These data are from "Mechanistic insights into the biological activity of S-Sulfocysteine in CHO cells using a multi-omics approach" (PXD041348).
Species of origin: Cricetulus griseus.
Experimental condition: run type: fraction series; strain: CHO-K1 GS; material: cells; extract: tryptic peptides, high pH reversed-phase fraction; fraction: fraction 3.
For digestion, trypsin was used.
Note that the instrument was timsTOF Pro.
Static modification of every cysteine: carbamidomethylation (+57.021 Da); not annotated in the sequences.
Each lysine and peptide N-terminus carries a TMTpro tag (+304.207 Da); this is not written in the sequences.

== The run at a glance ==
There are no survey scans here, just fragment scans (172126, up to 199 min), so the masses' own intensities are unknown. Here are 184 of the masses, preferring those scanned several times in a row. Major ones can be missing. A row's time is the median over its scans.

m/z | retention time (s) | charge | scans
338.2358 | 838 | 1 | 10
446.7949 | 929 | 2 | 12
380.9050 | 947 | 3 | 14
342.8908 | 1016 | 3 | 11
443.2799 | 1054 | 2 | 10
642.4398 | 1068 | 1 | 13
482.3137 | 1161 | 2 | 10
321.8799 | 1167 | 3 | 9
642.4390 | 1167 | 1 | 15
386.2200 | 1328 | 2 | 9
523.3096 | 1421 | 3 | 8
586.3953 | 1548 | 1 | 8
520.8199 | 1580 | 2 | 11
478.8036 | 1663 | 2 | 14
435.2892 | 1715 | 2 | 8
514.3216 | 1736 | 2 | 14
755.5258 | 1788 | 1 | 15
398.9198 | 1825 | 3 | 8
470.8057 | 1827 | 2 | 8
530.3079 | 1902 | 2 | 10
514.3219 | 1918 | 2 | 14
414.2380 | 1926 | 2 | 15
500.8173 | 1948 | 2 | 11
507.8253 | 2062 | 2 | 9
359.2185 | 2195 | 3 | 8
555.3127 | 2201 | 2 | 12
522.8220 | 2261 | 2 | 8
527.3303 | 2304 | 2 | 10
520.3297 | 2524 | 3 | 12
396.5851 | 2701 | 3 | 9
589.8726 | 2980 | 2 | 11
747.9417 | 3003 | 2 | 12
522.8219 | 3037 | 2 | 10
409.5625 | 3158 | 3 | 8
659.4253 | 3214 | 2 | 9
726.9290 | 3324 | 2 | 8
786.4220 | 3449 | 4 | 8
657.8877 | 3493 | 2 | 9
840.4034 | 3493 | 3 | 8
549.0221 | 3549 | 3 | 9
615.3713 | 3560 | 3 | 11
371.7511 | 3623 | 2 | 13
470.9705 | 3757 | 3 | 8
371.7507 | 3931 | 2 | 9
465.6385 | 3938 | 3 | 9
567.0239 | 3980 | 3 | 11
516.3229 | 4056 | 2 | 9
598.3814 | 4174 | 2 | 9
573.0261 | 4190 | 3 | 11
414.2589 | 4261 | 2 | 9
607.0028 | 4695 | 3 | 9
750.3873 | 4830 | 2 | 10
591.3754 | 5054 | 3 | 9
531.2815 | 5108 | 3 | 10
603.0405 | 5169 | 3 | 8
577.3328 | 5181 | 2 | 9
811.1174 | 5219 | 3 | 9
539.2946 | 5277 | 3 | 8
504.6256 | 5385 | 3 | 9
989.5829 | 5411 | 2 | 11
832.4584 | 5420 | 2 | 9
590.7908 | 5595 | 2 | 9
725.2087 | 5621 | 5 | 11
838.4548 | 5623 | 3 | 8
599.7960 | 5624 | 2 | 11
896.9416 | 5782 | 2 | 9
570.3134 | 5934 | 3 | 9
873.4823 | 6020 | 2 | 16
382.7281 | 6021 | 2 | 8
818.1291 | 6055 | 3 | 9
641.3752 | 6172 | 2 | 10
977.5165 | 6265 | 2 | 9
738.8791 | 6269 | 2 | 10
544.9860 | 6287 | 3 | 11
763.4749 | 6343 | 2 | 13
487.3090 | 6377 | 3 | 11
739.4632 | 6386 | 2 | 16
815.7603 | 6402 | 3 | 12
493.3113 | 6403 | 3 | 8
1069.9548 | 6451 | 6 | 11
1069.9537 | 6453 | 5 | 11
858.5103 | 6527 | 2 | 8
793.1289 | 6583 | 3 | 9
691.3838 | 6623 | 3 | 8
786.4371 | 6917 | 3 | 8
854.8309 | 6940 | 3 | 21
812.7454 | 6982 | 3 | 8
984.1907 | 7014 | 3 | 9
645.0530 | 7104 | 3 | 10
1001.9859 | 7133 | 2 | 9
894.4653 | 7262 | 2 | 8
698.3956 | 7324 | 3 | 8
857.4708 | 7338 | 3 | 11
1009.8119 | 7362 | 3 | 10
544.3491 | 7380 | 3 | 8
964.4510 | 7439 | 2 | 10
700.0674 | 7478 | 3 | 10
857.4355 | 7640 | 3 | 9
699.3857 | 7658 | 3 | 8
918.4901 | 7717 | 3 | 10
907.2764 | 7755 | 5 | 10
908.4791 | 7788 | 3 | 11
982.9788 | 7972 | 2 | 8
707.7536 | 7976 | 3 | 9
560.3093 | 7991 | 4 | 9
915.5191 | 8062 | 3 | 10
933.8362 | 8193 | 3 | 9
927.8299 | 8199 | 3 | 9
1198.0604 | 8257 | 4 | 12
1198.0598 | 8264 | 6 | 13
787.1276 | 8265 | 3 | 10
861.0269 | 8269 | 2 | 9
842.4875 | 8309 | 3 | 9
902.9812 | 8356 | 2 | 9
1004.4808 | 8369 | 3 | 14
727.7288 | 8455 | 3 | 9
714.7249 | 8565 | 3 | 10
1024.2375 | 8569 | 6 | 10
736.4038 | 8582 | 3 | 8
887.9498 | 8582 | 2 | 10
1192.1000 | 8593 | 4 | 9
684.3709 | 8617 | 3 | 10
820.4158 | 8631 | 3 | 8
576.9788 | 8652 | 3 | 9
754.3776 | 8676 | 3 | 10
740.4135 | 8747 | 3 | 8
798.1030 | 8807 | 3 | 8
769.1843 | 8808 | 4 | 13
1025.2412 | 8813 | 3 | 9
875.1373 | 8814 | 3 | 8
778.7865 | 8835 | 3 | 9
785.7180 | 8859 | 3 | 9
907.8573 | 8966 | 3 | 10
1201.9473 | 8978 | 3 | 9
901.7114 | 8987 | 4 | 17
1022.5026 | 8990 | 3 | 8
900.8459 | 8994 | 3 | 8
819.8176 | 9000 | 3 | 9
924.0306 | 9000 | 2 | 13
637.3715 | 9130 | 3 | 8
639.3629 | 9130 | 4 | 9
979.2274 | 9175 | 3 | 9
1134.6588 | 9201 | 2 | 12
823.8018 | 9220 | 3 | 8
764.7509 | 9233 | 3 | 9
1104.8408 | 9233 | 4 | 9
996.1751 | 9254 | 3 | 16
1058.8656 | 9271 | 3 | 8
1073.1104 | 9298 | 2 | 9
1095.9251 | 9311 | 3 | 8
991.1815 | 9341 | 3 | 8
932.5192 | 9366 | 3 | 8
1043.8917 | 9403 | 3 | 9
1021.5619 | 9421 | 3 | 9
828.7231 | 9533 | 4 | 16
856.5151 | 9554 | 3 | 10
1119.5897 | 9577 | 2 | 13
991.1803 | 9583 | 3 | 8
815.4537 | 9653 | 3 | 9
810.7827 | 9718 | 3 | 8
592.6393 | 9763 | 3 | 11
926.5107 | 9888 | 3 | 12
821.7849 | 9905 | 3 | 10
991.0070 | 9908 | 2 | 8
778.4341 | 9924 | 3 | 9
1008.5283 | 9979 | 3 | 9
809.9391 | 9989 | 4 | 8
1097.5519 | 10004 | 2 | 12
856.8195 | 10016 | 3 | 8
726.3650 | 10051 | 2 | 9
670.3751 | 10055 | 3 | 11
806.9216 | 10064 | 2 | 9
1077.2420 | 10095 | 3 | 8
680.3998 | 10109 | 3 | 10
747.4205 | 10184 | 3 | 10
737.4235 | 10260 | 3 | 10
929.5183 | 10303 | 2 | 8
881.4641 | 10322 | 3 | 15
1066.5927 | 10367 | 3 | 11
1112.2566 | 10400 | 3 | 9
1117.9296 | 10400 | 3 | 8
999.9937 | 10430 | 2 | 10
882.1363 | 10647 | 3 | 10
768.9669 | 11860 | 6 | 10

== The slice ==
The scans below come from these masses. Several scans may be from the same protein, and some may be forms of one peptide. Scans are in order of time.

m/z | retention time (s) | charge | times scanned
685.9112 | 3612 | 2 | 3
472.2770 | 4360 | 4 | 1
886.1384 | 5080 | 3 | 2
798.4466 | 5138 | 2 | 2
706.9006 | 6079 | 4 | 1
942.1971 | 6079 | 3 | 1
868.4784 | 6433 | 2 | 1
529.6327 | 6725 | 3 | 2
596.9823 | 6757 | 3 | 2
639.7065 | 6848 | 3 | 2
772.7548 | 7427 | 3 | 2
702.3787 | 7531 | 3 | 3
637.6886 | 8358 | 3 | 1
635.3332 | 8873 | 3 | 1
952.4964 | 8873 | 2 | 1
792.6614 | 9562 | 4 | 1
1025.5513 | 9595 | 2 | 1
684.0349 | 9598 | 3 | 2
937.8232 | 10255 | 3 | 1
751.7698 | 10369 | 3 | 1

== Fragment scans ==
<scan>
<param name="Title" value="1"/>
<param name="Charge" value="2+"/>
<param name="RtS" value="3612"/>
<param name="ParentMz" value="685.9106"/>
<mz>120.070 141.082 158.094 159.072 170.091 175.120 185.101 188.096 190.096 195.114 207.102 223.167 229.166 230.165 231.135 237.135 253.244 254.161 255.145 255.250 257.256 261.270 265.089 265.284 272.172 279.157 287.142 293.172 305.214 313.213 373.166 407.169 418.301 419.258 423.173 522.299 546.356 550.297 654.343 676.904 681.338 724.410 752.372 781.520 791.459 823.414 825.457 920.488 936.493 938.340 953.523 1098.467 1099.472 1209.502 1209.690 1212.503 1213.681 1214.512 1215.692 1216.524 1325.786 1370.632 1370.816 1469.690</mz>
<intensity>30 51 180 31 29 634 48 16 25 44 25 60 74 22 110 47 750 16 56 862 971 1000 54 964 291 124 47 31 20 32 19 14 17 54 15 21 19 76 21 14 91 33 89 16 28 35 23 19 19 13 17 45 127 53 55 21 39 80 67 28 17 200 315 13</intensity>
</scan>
Ranking:
1. LQTGSEK (0.90)
Source protein: Synemin isoform X2 (Synm, A0A061IFD4)
Ion assignments: 305.214 = whole tag, 418.301 = b1, 546.356 = b2, 676.904 = parent-H2O++, 724.410 = y4, 791.459 = b5, 825.457 = y5, 920.488 = b6, 936.493 = y6-NH3, 953.523 = y6, 1370.816 = parent
Probable second peptide in the scan: NMMAACDPR, charge 2, m/z 685.32; its peaks: 175.120 = y1, 272.172 = y2, 550.297 = b2, 681.338 = b3, 752.372 = b4, 823.414 = b5, 1098.467 = b7

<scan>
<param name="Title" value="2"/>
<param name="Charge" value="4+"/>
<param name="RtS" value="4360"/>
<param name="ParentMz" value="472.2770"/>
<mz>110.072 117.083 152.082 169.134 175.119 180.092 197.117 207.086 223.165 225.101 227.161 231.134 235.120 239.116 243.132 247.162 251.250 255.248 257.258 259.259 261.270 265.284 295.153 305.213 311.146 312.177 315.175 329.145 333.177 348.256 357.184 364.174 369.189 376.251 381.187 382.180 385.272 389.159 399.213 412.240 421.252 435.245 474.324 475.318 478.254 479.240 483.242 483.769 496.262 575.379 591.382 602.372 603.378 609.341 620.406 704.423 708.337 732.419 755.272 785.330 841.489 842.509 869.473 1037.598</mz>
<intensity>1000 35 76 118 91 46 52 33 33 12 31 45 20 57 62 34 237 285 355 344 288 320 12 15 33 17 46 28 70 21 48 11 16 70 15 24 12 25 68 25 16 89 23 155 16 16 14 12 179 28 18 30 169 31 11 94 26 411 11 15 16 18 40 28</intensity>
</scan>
Ranking:
1. AVQEHPVVLLPSHR (0.99)
Source protein: Dihydroxyacetone phosphate acyltransferase (Gnpat, A0A061IH46)
Ion assignments: 110.072 = Imm-H, 175.119 = y1, 235.120 = internal HP, 295.153 = y2-NH3, 305.213 = whole tag, 312.177 = y2, 348.256 = a1, 376.251 = b1, 382.180 = y3-NH3, 399.213 = y3, 435.245 = b5++, 475.318 = b2, 478.254 = y4-H2O, 479.240 = y4-NH3, 483.769 = b6++, 496.262 = y4, 575.379 = a3, 603.378 = b3, 609.341 = y5, 704.423 = y6-H2O, 732.419 = b4, 841.489 = a5, 869.473 = b5

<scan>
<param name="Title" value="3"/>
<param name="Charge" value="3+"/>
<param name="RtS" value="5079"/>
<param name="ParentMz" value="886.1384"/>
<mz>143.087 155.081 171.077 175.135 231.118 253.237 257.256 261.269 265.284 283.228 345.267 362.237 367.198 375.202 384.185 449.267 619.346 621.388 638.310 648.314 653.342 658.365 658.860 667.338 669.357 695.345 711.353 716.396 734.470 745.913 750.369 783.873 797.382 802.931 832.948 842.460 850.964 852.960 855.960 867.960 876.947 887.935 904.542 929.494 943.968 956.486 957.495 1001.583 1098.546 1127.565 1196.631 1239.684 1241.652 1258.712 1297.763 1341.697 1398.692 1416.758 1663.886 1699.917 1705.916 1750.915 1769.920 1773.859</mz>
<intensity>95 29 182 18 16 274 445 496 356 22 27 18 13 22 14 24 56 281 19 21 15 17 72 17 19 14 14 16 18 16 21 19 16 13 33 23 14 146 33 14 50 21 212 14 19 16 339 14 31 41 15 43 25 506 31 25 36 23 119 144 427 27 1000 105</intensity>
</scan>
Ranking:
1. GSP[Oxidation]GPP[Oxidation]GAP[Oxidation]GLTGPP[Oxidation]GSP[Oxidation]GLP[Oxidation]GK (0.70)
Source protein: Collagen alpha-5(IV) chain isoform X2 (LOC100772575, A0A9J7GME2), if the peptide is right
Ion assignments: 362.237 = b1, 449.267 = b2, 619.346 = b4, 621.388 = y3, 658.365 = y11++, 716.396 = b5, 734.470 = y4, 904.542 = y6, 957.495 = b8, 1127.565 = b10, 1241.652 = y10-NH3, 1258.712 = y10, 1341.697 = b12, 1398.692 = b13, 1416.758 = y12, 1699.917 = y15

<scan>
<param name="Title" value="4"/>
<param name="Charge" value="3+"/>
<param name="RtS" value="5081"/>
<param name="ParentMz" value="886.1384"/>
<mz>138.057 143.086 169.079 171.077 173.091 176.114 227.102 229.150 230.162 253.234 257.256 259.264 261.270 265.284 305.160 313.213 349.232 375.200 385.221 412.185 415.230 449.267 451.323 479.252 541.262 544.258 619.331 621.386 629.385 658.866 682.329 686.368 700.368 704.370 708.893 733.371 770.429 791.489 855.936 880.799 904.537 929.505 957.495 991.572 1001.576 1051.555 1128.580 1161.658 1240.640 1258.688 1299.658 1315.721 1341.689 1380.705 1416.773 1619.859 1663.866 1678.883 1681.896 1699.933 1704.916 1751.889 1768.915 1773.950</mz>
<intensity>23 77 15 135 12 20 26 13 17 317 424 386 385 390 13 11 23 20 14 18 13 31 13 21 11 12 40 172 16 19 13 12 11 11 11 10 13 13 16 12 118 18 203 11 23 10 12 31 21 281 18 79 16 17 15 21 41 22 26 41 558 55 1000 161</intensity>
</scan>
Ranking:
1. GSP[Oxidation]GPP[Oxidation]GAP[Oxidation]GLTGPP[Oxidation]GSP[Oxidation]GLP[Oxidation]GK (0.70)
Source protein: Collagen alpha-5(IV) chain isoform X2 (LOC100772575, A0A9J7GME2), if the peptide is right
Ion assignments: 412.185 = internal P[Oxidation]GAP[Oxidation]G, 449.267 = b2, 451.323 = y1, 541.262 = internal P[Oxidation]GSP[Oxidation]GL, 619.331 = b4, 621.386 = y3, 700.368 = y12-NH3++, 708.893 = y12++, 791.489 = y5, 904.537 = y6, 929.505 = a8, 957.495 = b8, 991.572 = y7, 1161.658 = y9, 1240.640 = b11, 1258.688 = y10, 1315.721 = y11, 1341.689 = b12, 1380.705 = b13-H2O, 1416.773 = y12, 1681.896 = y15-H2O, 1699.933 = y15

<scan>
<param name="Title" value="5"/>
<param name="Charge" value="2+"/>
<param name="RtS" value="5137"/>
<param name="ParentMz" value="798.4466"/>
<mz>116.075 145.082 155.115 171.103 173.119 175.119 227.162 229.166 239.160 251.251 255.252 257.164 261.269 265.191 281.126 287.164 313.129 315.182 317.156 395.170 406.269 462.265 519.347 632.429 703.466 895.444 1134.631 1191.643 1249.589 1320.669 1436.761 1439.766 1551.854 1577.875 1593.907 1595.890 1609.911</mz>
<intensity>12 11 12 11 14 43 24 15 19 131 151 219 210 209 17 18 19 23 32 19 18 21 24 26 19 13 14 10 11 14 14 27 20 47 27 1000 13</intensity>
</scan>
Ranking:
1. TLIASAASDSTVR (0.99)
Source protein: Elongator complex protein 2 (Elp2, A0A8C2LN87)
Ion assignments: 175.119 = y1, 257.164 = y2-NH3, 462.265 = y4, 519.347 = b2, 632.429 = b3, 703.466 = b4, 1134.631 = b9, 1595.890 = parent

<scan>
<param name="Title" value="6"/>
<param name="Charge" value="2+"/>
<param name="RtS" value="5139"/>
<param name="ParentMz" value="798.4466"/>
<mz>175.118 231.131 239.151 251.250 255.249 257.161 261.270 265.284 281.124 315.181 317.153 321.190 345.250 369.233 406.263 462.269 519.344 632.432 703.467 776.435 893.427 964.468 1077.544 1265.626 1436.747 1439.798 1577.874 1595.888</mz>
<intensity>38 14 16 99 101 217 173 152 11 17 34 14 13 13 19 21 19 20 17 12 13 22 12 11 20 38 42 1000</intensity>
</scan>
Same precursor as scan 5 and at about the same time. Recurring here: that scan's b2, b3, b4, y1 and y4.
Ranking:
1. TLIASAASDSTVR (0.99)
Source protein: Elongator complex protein 2 (Elp2, A0A8C2LN87)
Ion assignments: 175.118 = y1, 257.161 = y2-NH3, 406.263 = b1, 462.269 = y4, 519.344 = b2, 632.432 = b3, 703.467 = b4, 893.427 = y9, 964.468 = y10, 1077.544 = y11, 1595.888 = parent

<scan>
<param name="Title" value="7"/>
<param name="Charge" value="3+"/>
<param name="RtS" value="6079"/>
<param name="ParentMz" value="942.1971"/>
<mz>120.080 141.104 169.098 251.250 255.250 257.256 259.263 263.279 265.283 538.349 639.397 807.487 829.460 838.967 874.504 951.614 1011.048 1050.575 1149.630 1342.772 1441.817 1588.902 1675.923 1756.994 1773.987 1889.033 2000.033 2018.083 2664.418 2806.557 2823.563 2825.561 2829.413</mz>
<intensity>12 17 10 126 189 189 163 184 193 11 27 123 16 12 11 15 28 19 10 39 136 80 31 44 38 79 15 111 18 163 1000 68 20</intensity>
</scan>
Ranking:
1. KVDNNYVFSVNEPATSK (0.99)
Source protein: Dihydroxyacetone phosphate acyltransferase (Gnpat, A0A061IH46)
Ion assignments: 120.080 = Imm-F, 538.349 = y2, 639.397 = y3, 807.487 = y5, 829.460 = b9-H2O++, 951.614 = b3, 1050.575 = y7, 1149.630 = y8, 1342.772 = b6, 1441.817 = b7, 1588.902 = b8, 1675.923 = b9, 1756.994 = b10-H2O, 1889.033 = b11, 2018.083 = b12

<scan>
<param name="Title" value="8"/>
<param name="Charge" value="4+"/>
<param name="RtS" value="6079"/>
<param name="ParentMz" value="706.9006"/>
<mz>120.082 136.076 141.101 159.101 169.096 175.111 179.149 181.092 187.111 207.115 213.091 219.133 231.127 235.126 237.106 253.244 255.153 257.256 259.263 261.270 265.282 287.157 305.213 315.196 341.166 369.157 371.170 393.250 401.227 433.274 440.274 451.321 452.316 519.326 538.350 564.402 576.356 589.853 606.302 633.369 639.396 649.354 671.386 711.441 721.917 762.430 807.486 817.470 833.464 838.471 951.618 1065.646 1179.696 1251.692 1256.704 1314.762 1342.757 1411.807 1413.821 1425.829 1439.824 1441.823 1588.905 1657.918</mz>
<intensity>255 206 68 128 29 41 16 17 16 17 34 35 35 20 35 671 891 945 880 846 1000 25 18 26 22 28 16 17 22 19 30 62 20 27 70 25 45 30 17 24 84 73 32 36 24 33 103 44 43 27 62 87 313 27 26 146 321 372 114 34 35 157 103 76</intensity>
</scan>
The same neutral mass as scan 7, at another charge and at about the same time. The peaks in common include that scan's b3, b6, b7, b8, y2, y3 and y5.
Ranking:
1. KVDNNYVFSVNEPATSK (0.99)
Source protein: Dihydroxyacetone phosphate acyltransferase (Gnpat, A0A061IH46)
Ion assignments: 120.082 = Imm-F, 136.076 = Imm-Y, 305.213 = whole tag, 451.321 = y1, 538.350 = y2, 639.396 = y3, 807.486 = y5, 838.471 = b9++, 951.618 = b3, 1065.646 = b4, 1179.696 = b5, 1314.762 = a6, 1342.757 = b6, 1413.821 = a7, 1441.823 = b7, 1588.905 = b8, 1657.918 = b9-H2O

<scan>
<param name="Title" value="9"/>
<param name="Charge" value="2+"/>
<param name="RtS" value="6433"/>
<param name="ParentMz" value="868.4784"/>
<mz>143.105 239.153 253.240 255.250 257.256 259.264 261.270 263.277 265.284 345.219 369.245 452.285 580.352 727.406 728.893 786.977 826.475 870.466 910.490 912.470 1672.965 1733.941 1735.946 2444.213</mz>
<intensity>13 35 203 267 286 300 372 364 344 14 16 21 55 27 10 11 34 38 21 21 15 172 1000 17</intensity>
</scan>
Ranking:
1. FQFVSGADEK (0.90)
Source protein: Elongator complex protein 2 (Elp2, A0A8C2LN87)
Ion assignments: 452.285 = b1, 580.352 = b2, 727.406 = b3, 826.475 = b4, 910.490 = y6

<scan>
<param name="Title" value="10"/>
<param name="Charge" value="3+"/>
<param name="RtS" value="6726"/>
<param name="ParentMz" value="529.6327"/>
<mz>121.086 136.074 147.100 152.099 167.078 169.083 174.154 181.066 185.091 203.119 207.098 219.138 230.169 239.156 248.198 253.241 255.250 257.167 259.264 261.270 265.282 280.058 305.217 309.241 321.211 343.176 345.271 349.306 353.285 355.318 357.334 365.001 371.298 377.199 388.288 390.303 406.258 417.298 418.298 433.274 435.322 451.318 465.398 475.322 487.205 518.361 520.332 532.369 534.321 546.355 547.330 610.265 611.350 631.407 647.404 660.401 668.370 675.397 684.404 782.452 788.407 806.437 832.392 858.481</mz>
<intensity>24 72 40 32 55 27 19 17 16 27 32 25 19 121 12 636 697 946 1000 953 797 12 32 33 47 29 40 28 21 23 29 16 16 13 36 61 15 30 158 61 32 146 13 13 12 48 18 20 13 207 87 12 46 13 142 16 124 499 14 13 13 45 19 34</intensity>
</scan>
Ranking:
1. LQEMLGCK (0.95)
Source protein: Dihydroxyacetone phosphate acyltransferase (Gnpat, A0A061IH46)
Ion assignments: 390.303 = a1, 418.298 = b1, 451.318 = y1, 518.361 = a2, 546.355 = b2, 611.350 = y2, 647.404 = a3, 668.370 = y3, 675.397 = b3, 806.437 = b4

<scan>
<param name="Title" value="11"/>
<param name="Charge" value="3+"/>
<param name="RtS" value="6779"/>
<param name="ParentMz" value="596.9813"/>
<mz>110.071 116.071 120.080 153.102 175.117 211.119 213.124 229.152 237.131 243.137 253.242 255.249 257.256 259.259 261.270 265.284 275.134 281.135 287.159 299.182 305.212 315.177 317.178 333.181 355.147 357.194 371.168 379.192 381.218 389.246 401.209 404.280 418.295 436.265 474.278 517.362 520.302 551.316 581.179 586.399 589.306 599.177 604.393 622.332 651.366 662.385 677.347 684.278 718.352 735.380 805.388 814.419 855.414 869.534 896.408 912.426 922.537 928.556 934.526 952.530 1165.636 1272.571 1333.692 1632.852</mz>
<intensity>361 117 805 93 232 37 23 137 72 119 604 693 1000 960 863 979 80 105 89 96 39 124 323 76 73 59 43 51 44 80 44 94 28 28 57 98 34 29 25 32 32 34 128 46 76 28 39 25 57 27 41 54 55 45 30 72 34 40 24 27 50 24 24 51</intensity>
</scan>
Ranking:
1. VLSLCGHEDWIR (0.90)
Source protein: Elongator complex protein 2 (Elp2, A0A8C2LN87)
Ion assignments: 110.071 = Imm-H, 175.117 = y1, 305.212 = whole tag, 404.280 = b1, 474.278 = y3, 517.362 = b2, 589.306 = y4, 604.393 = b3, 718.352 = y5, 855.414 = y6, 912.426 = y7, 934.526 = b6, 1272.571 = y10

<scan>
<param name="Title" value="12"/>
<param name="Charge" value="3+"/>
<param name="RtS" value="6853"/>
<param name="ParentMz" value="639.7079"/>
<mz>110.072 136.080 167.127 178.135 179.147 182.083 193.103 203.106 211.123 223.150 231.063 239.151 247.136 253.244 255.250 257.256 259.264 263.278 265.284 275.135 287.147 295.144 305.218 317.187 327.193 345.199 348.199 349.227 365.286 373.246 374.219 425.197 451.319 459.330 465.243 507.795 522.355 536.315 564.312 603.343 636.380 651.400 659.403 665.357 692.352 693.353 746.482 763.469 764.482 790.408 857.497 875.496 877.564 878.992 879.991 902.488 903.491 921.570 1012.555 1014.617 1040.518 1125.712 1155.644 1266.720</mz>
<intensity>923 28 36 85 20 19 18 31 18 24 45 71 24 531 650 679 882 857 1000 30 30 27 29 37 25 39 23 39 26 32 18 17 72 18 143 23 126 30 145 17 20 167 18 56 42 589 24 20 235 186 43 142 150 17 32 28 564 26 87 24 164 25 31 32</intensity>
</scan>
Ranking:
1. CVEPLHILEAK (0.99)
Source protein: BTB/POZ domain-containing protein KCTD14 isoform X2 (Kctd14, A0A9J7FMI2)
Ion assignments: 110.072 = Imm-H, 451.319 = y1, 465.243 = b1, 522.355 = y2, 536.315 = a2, 564.312 = b2, 651.400 = y3, 665.357 = a3, 693.353 = b3, 764.482 = y4, 790.408 = b4, 875.496 = a5, 877.564 = y5, 903.491 = b5, 1014.617 = y6, 1266.720 = b8

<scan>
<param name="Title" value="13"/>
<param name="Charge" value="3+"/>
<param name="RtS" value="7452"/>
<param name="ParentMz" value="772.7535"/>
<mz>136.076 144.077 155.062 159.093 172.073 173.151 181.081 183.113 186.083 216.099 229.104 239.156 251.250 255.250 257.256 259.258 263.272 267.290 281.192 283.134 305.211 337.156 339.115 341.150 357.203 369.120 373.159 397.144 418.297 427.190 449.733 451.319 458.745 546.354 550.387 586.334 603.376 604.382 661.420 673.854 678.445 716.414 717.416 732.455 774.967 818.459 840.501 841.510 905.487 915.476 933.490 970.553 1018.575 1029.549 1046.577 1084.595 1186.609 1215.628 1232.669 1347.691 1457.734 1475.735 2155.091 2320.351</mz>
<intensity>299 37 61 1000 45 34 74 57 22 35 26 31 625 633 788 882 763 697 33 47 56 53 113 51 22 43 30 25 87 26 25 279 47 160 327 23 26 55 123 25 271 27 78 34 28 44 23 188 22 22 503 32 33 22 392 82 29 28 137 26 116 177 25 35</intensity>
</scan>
Ranking:
1. LQGNTDLWNEYQVK (0.99)
Source protein: EPM2A-interacting protein 1 (Epm2aip1, G3HTA6)
Ion assignments: 136.076 = Imm-Y, 144.077 = internal GN-CO, 159.093 = Imm-W, 172.073 = internal GN, 216.099 = internal NT, 305.211 = whole tag, 418.297 = b1, 451.319 = y1, 546.354 = b2, 550.387 = y2, 603.376 = b3, 661.420 = y3-NH3, 678.445 = y3, 717.416 = b4, 818.459 = b5, 841.510 = y4, 915.476 = b6-H2O, 933.490 = b6, 970.553 = y5, 1029.549 = b7-NH3, 1046.577 = b7, 1084.595 = y6, 1215.628 = b8-NH3, 1232.669 = b8, 1457.734 = b10-H2O, 1475.735 = b10

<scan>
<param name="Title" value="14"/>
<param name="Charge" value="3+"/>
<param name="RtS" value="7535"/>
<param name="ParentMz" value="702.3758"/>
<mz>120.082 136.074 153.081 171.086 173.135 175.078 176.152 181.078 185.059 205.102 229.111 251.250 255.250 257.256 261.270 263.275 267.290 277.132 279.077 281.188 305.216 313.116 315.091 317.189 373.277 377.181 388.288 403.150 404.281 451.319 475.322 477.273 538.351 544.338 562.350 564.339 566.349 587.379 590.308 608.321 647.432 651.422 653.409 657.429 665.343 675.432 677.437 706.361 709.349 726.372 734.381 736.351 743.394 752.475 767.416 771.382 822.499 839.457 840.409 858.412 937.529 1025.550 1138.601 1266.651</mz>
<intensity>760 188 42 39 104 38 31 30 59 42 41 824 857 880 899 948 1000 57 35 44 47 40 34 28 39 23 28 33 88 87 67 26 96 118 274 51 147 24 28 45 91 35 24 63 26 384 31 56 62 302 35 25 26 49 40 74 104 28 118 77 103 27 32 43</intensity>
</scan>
Ranking:
1. VASLFDSNQICDK (0.99)
Source protein: EPM2A-interacting protein 1 (Epm2aip1, G3HTA6)
Ion assignments: 120.082 = Imm-F, 404.281 = b1, 451.319 = y1, 475.322 = b2, 544.338 = b3-H2O, 562.350 = b3, 566.349 = y2, 657.429 = b4-H2O, 675.432 = b4, 709.349 = y3-NH3, 726.372 = y3, 822.499 = b5, 839.457 = y4, 937.529 = b6, 1138.601 = b8, 1266.651 = b9

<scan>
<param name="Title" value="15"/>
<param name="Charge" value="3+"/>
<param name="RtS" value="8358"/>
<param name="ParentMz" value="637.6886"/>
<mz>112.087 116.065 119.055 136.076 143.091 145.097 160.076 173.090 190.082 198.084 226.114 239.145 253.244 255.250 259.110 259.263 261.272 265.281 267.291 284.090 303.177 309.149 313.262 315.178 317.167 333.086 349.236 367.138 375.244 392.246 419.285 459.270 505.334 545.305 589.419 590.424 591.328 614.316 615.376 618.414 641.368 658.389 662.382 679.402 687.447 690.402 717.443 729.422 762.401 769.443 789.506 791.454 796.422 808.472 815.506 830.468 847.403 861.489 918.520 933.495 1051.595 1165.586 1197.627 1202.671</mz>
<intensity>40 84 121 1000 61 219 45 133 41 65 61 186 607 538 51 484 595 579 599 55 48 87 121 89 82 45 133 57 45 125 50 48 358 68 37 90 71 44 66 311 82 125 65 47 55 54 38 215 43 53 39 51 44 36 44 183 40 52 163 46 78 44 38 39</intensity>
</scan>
Ranking:
1. SLIQDGYTALLEQR (0.99)
Source protein: RING-type E3 ubiquitin transferase (Ttc3, A0A9J7FYN8)
Ion assignments: 112.087 = Imm-R-NH3, 136.076 = Imm-Y, 303.177 = y2, 392.246 = b1, 505.334 = b2, 545.305 = y4, 590.424 = a3, 618.414 = b3, 641.368 = y5-NH3, 658.389 = y5, 729.422 = y6, 830.468 = y7, 861.489 = b5, 918.520 = b6, 1165.586 = y10

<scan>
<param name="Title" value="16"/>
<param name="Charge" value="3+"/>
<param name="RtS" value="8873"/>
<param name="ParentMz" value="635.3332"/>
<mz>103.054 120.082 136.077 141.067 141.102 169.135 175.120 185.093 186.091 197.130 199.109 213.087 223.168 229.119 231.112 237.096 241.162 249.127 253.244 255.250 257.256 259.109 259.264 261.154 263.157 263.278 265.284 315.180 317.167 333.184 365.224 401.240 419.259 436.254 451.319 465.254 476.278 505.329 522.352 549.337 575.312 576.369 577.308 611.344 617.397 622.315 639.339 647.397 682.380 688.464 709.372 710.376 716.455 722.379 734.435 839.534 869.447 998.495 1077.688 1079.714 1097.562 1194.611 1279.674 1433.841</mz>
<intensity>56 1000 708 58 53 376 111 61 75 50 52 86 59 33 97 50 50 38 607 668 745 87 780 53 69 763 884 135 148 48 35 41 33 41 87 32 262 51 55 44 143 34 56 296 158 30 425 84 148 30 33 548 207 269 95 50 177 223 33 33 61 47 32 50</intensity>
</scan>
Ranking:
1. NGYAPVEFFLEGTR (0.99)
Source protein: Dihydroxyacetone phosphate acyltransferase (Gnpat, A0A061IH46)
Ion assignments: 120.082 = Imm-F, 136.077 = Imm-Y, 175.120 = y1, 315.180 = y3-H2O, 333.184 = y3, 419.259 = b1, 476.278 = b2, 575.312 = y5, 611.344 = a3, 622.315 = b3-NH3, 639.339 = b3, 682.380 = a4, 710.376 = b4, 722.379 = y6, 869.447 = y7, 998.495 = y8, 1097.562 = y9, 1194.611 = y10

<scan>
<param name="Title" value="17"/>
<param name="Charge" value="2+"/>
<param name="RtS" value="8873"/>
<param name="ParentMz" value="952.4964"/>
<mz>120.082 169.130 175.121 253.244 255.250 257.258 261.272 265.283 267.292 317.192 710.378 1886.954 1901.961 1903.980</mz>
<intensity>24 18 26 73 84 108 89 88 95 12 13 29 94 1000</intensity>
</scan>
Ranking:
1. NGYAPVEFFLEGTR (0.60)
Source protein: Dihydroxyacetone phosphate acyltransferase (Gnpat, A0A061IH46), if the peptide is right
Ion assignments: 120.082 = Imm-F, 175.121 = y1, 710.378 = b4, 1903.980 = parent

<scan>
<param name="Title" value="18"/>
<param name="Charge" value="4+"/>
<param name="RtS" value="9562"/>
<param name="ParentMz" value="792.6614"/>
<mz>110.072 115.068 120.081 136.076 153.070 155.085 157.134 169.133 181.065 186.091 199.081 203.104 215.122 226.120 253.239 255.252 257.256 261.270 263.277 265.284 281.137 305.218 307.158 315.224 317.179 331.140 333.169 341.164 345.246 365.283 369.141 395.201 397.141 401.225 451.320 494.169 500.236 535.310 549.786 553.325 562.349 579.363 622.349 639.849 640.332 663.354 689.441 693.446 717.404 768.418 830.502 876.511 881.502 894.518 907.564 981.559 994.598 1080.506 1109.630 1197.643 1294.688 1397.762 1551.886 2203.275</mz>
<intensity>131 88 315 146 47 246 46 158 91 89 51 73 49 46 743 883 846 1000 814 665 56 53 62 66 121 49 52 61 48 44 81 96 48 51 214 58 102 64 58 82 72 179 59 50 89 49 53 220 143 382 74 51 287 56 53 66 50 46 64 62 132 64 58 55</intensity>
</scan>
Ranking:
1. FTSQLLDQGASQCFDALSSDLQK (0.90)
Source protein: Dihydroxyacetone phosphate acyltransferase (Gnpat, A0A061IH46)
Ion assignments: 120.081 = Imm-F, 451.320 = y1, 535.310 = b2-H2O, 553.325 = b2, 562.349 = y2-NH3, 622.349 = b3-H2O, 768.418 = b4, 876.511 = y5-H2O, 881.502 = b5, 894.518 = y5, 981.559 = y6, 994.598 = b6, 1109.630 = b7, 1294.688 = b9

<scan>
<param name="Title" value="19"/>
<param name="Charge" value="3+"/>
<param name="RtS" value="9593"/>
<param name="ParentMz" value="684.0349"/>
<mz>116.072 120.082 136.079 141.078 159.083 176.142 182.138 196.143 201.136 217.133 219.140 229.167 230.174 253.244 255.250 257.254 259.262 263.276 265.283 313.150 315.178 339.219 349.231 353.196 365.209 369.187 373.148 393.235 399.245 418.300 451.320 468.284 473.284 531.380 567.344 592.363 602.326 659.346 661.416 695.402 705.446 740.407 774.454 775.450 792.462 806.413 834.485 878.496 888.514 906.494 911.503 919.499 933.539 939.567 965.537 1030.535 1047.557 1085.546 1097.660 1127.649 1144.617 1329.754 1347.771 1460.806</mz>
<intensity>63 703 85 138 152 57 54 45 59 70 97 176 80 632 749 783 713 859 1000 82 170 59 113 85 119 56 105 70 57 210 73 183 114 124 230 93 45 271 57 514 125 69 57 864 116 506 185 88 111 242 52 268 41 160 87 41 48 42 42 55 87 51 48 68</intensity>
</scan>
Ranking:
1. ILEDMPQIFGEQVAR (0.99)
Source protein: BTB/POZ domain-containing protein KCTD14 isoform X2 (Kctd14, A0A9J7FMI2)
Ion assignments: 120.082 = Imm-F, 418.300 = b1, 473.284 = y4, 531.380 = b2, 602.326 = y5, 659.346 = y6, 775.450 = b4, 806.413 = y7, 878.496 = a5, 906.494 = b5, 919.499 = y8, 1030.535 = y9-NH3, 1047.557 = y9, 1144.617 = y10

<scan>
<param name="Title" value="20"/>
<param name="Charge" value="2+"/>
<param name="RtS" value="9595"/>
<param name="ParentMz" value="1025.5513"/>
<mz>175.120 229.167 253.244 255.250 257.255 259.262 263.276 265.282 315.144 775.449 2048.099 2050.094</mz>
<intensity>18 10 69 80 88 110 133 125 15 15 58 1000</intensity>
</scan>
Ranking:
1. ILEDMPQIFGEQVAR (0.60)
Source protein: BTB/POZ domain-containing protein KCTD14 isoform X2 (Kctd14, A0A9J7FMI2), if the peptide is right
Ion assignments: 175.120 = y1, 775.449 = b4, 2050.094 = parent

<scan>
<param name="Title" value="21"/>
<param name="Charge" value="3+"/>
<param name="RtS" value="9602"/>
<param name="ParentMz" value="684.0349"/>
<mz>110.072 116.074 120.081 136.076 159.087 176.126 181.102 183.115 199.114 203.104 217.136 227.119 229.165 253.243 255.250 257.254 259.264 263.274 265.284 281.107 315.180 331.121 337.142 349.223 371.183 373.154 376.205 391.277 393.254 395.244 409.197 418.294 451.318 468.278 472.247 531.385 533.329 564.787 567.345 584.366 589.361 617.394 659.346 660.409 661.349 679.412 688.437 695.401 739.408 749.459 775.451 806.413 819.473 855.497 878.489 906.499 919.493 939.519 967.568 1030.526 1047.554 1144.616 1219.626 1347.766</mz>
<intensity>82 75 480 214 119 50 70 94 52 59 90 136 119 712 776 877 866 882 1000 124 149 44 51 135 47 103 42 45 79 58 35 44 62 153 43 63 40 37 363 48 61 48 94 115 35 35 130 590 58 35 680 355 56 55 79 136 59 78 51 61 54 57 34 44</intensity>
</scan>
Same precursor as scan 19 and at about the same time. The peaks in common include that scan's b2, b4, b5, y6, y7, y8, y9 and y10.
Ranking:
1. ILEDMPQIFGEQVAR (0.99)
Source protein: BTB/POZ domain-containing protein KCTD14 isoform X2 (Kctd14, A0A9J7FMI2)
Ion assignments: 120.081 = Imm-F, 418.294 = b1, 531.385 = b2, 659.346 = y6, 775.451 = b4, 806.413 = y7, 906.499 = b5, 919.493 = y8, 1030.526 = y9-NH3, 1047.554 = y9, 1144.616 = y10

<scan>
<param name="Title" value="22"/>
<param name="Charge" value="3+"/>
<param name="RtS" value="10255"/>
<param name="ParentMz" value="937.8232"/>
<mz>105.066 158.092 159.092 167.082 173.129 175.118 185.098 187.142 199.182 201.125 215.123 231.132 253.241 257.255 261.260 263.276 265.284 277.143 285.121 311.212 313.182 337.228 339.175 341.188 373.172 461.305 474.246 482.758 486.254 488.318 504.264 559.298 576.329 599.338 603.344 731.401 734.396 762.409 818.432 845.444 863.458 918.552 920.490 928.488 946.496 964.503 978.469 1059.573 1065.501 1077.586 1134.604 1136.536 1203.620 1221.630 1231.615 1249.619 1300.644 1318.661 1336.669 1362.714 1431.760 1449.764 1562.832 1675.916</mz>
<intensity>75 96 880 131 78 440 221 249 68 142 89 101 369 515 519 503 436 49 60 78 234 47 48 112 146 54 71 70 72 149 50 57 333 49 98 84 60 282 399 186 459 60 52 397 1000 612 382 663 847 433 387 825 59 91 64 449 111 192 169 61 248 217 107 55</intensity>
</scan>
Ranking:
1. GVDWTTIGSDLLLASCSQDSLIR (0.99)
Source protein: Elongator complex protein 2 (Elp2, A0A8C2LN87)
Ion assignments: 158.092 = y1-NH3, 159.092 = Imm-W, 173.129 = internal SL-CO, 175.118 = y1, 201.125 = internal SL, 373.172 = internal IGSD, 461.305 = b2, 488.318 = y4, 576.329 = b3, 603.344 = y5, 731.401 = y6, 762.409 = b4, 818.432 = y7, 845.444 = b5-H2O, 863.458 = b5, 946.496 = b6-H2O, 964.503 = b6, 978.469 = y8, 1059.573 = b7-H2O, 1065.501 = y9, 1077.586 = b7, 1134.604 = b8, 1136.536 = y10, 1203.620 = b9-H2O, 1221.630 = b9, 1231.615 = y11-H2O, 1249.619 = y11, 1318.661 = b10-H2O, 1336.669 = b10, 1362.714 = y12, 1431.760 = b11-H2O, 1449.764 = b11, 1562.832 = b12, 1675.916 = b13

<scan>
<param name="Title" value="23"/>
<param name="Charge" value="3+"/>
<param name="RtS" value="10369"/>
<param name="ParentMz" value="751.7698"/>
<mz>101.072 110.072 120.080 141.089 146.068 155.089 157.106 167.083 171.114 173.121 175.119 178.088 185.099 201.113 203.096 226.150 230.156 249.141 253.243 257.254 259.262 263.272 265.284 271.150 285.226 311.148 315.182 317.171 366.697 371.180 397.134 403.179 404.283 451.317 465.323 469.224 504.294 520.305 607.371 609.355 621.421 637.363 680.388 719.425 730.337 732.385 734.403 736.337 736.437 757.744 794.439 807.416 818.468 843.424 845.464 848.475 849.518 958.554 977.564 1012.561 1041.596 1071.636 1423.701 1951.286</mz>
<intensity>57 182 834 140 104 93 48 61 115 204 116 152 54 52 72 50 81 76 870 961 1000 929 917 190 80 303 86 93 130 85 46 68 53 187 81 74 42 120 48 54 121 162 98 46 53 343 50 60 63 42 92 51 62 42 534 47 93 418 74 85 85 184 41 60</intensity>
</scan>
Ranking:
1. TNPDLLLAVFEDAVK (0.99)
Source protein: Zinc finger C3H1 domain-containing protein isoform X2 (Zfc3h1, A0A9J7F5V8)
Ion assignments: 120.080 = Imm-F, 451.317 = y1, 520.305 = b2, 621.421 = y3, 719.425 = y4-NH3, 732.385 = b4, 845.464 = b5, 848.475 = y5-NH3, 958.554 = b6, 1012.561 = y6, 1071.636 = b7

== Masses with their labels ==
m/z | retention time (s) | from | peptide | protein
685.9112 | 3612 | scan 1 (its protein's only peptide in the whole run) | LQTGSEK | Synm (rests on one peptide)
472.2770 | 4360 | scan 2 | AVQEHPVVLLPSHR | Gnpat
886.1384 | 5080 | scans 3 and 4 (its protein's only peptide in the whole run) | GSP[Oxidation]GPP[Oxidation]GAP[Oxidation]GLTGPP[Oxidation]GSP[Oxidation]GLP[Oxidation]GK (uncertain) | Collagen alpha-5(IV) chain isoform X2 (A0A9J7GME2), if the peptide is right (rests on one peptide)
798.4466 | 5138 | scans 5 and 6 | TLIASAASDSTVR | Elp2
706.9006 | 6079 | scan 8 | KVDNNYVFSVNEPATSK | Gnpat
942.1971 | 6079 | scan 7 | KVDNNYVFSVNEPATSK | Gnpat
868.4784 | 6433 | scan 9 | FQFVSGADEK | Elp2
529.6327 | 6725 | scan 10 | LQEMLGCK | Gnpat
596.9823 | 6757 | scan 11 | VLSLCGHEDWIR | Elp2
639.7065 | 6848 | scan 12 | CVEPLHILEAK | Kctd14
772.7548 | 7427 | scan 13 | LQGNTDLWNEYQVK | Epm2aip1
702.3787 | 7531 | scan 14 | VASLFDSNQICDK | Epm2aip1
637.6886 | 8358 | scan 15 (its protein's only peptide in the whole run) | SLIQDGYTALLEQR | Ttc3 (rests on one peptide)
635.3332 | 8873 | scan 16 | NGYAPVEFFLEGTR | Gnpat
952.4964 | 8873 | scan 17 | NGYAPVEFFLEGTR (uncertain) | Gnpat, if the peptide is right
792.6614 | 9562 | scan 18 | FTSQLLDQGASQCFDALSSDLQK | Gnpat
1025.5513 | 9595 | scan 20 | ILEDMPQIFGEQVAR (uncertain) | Kctd14, if the peptide is right
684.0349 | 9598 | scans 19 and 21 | ILEDMPQIFGEQVAR | Kctd14
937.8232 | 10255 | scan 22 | GVDWTTIGSDLLLASCSQDSLIR | Elp2
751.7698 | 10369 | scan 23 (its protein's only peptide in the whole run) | TNPDLLLAVFEDAVK | Zfc3h1 (rests on one peptide)

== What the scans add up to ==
- Scans 2, 7, 8, 10, 16 and 18: 5 peptides of Dihydroxyacetone phosphate acyltransferase (Gnpat, A0A061IH46). These scans cover residues 149-162, 232-245, 606-628 and 644-668 of its 679 residues. Scan 17 may belong here too.
- Scans 5, 6, 9, 11 and 22: 4 peptides of Elongator complex protein 2 (Elp2, A0A8C2LN87). These scans cover residues 128-140, 200-234 and 449-458 of its 833 residues.
- Scans 12, 19 and 21: 2 peptides of BTB/POZ domain-containing protein KCTD14 isoform X2 (Kctd14, A0A9J7FMI2). These scans cover residues 122-136 and 183-193 of its 250 residues. Scan 20 may belong here too.
- Scans 13 and 14: 2 peptides of EPM2A-interacting protein 1 (Epm2aip1, G3HTA6). These scans cover residues 511-524 and 548-560 of its 606 residues.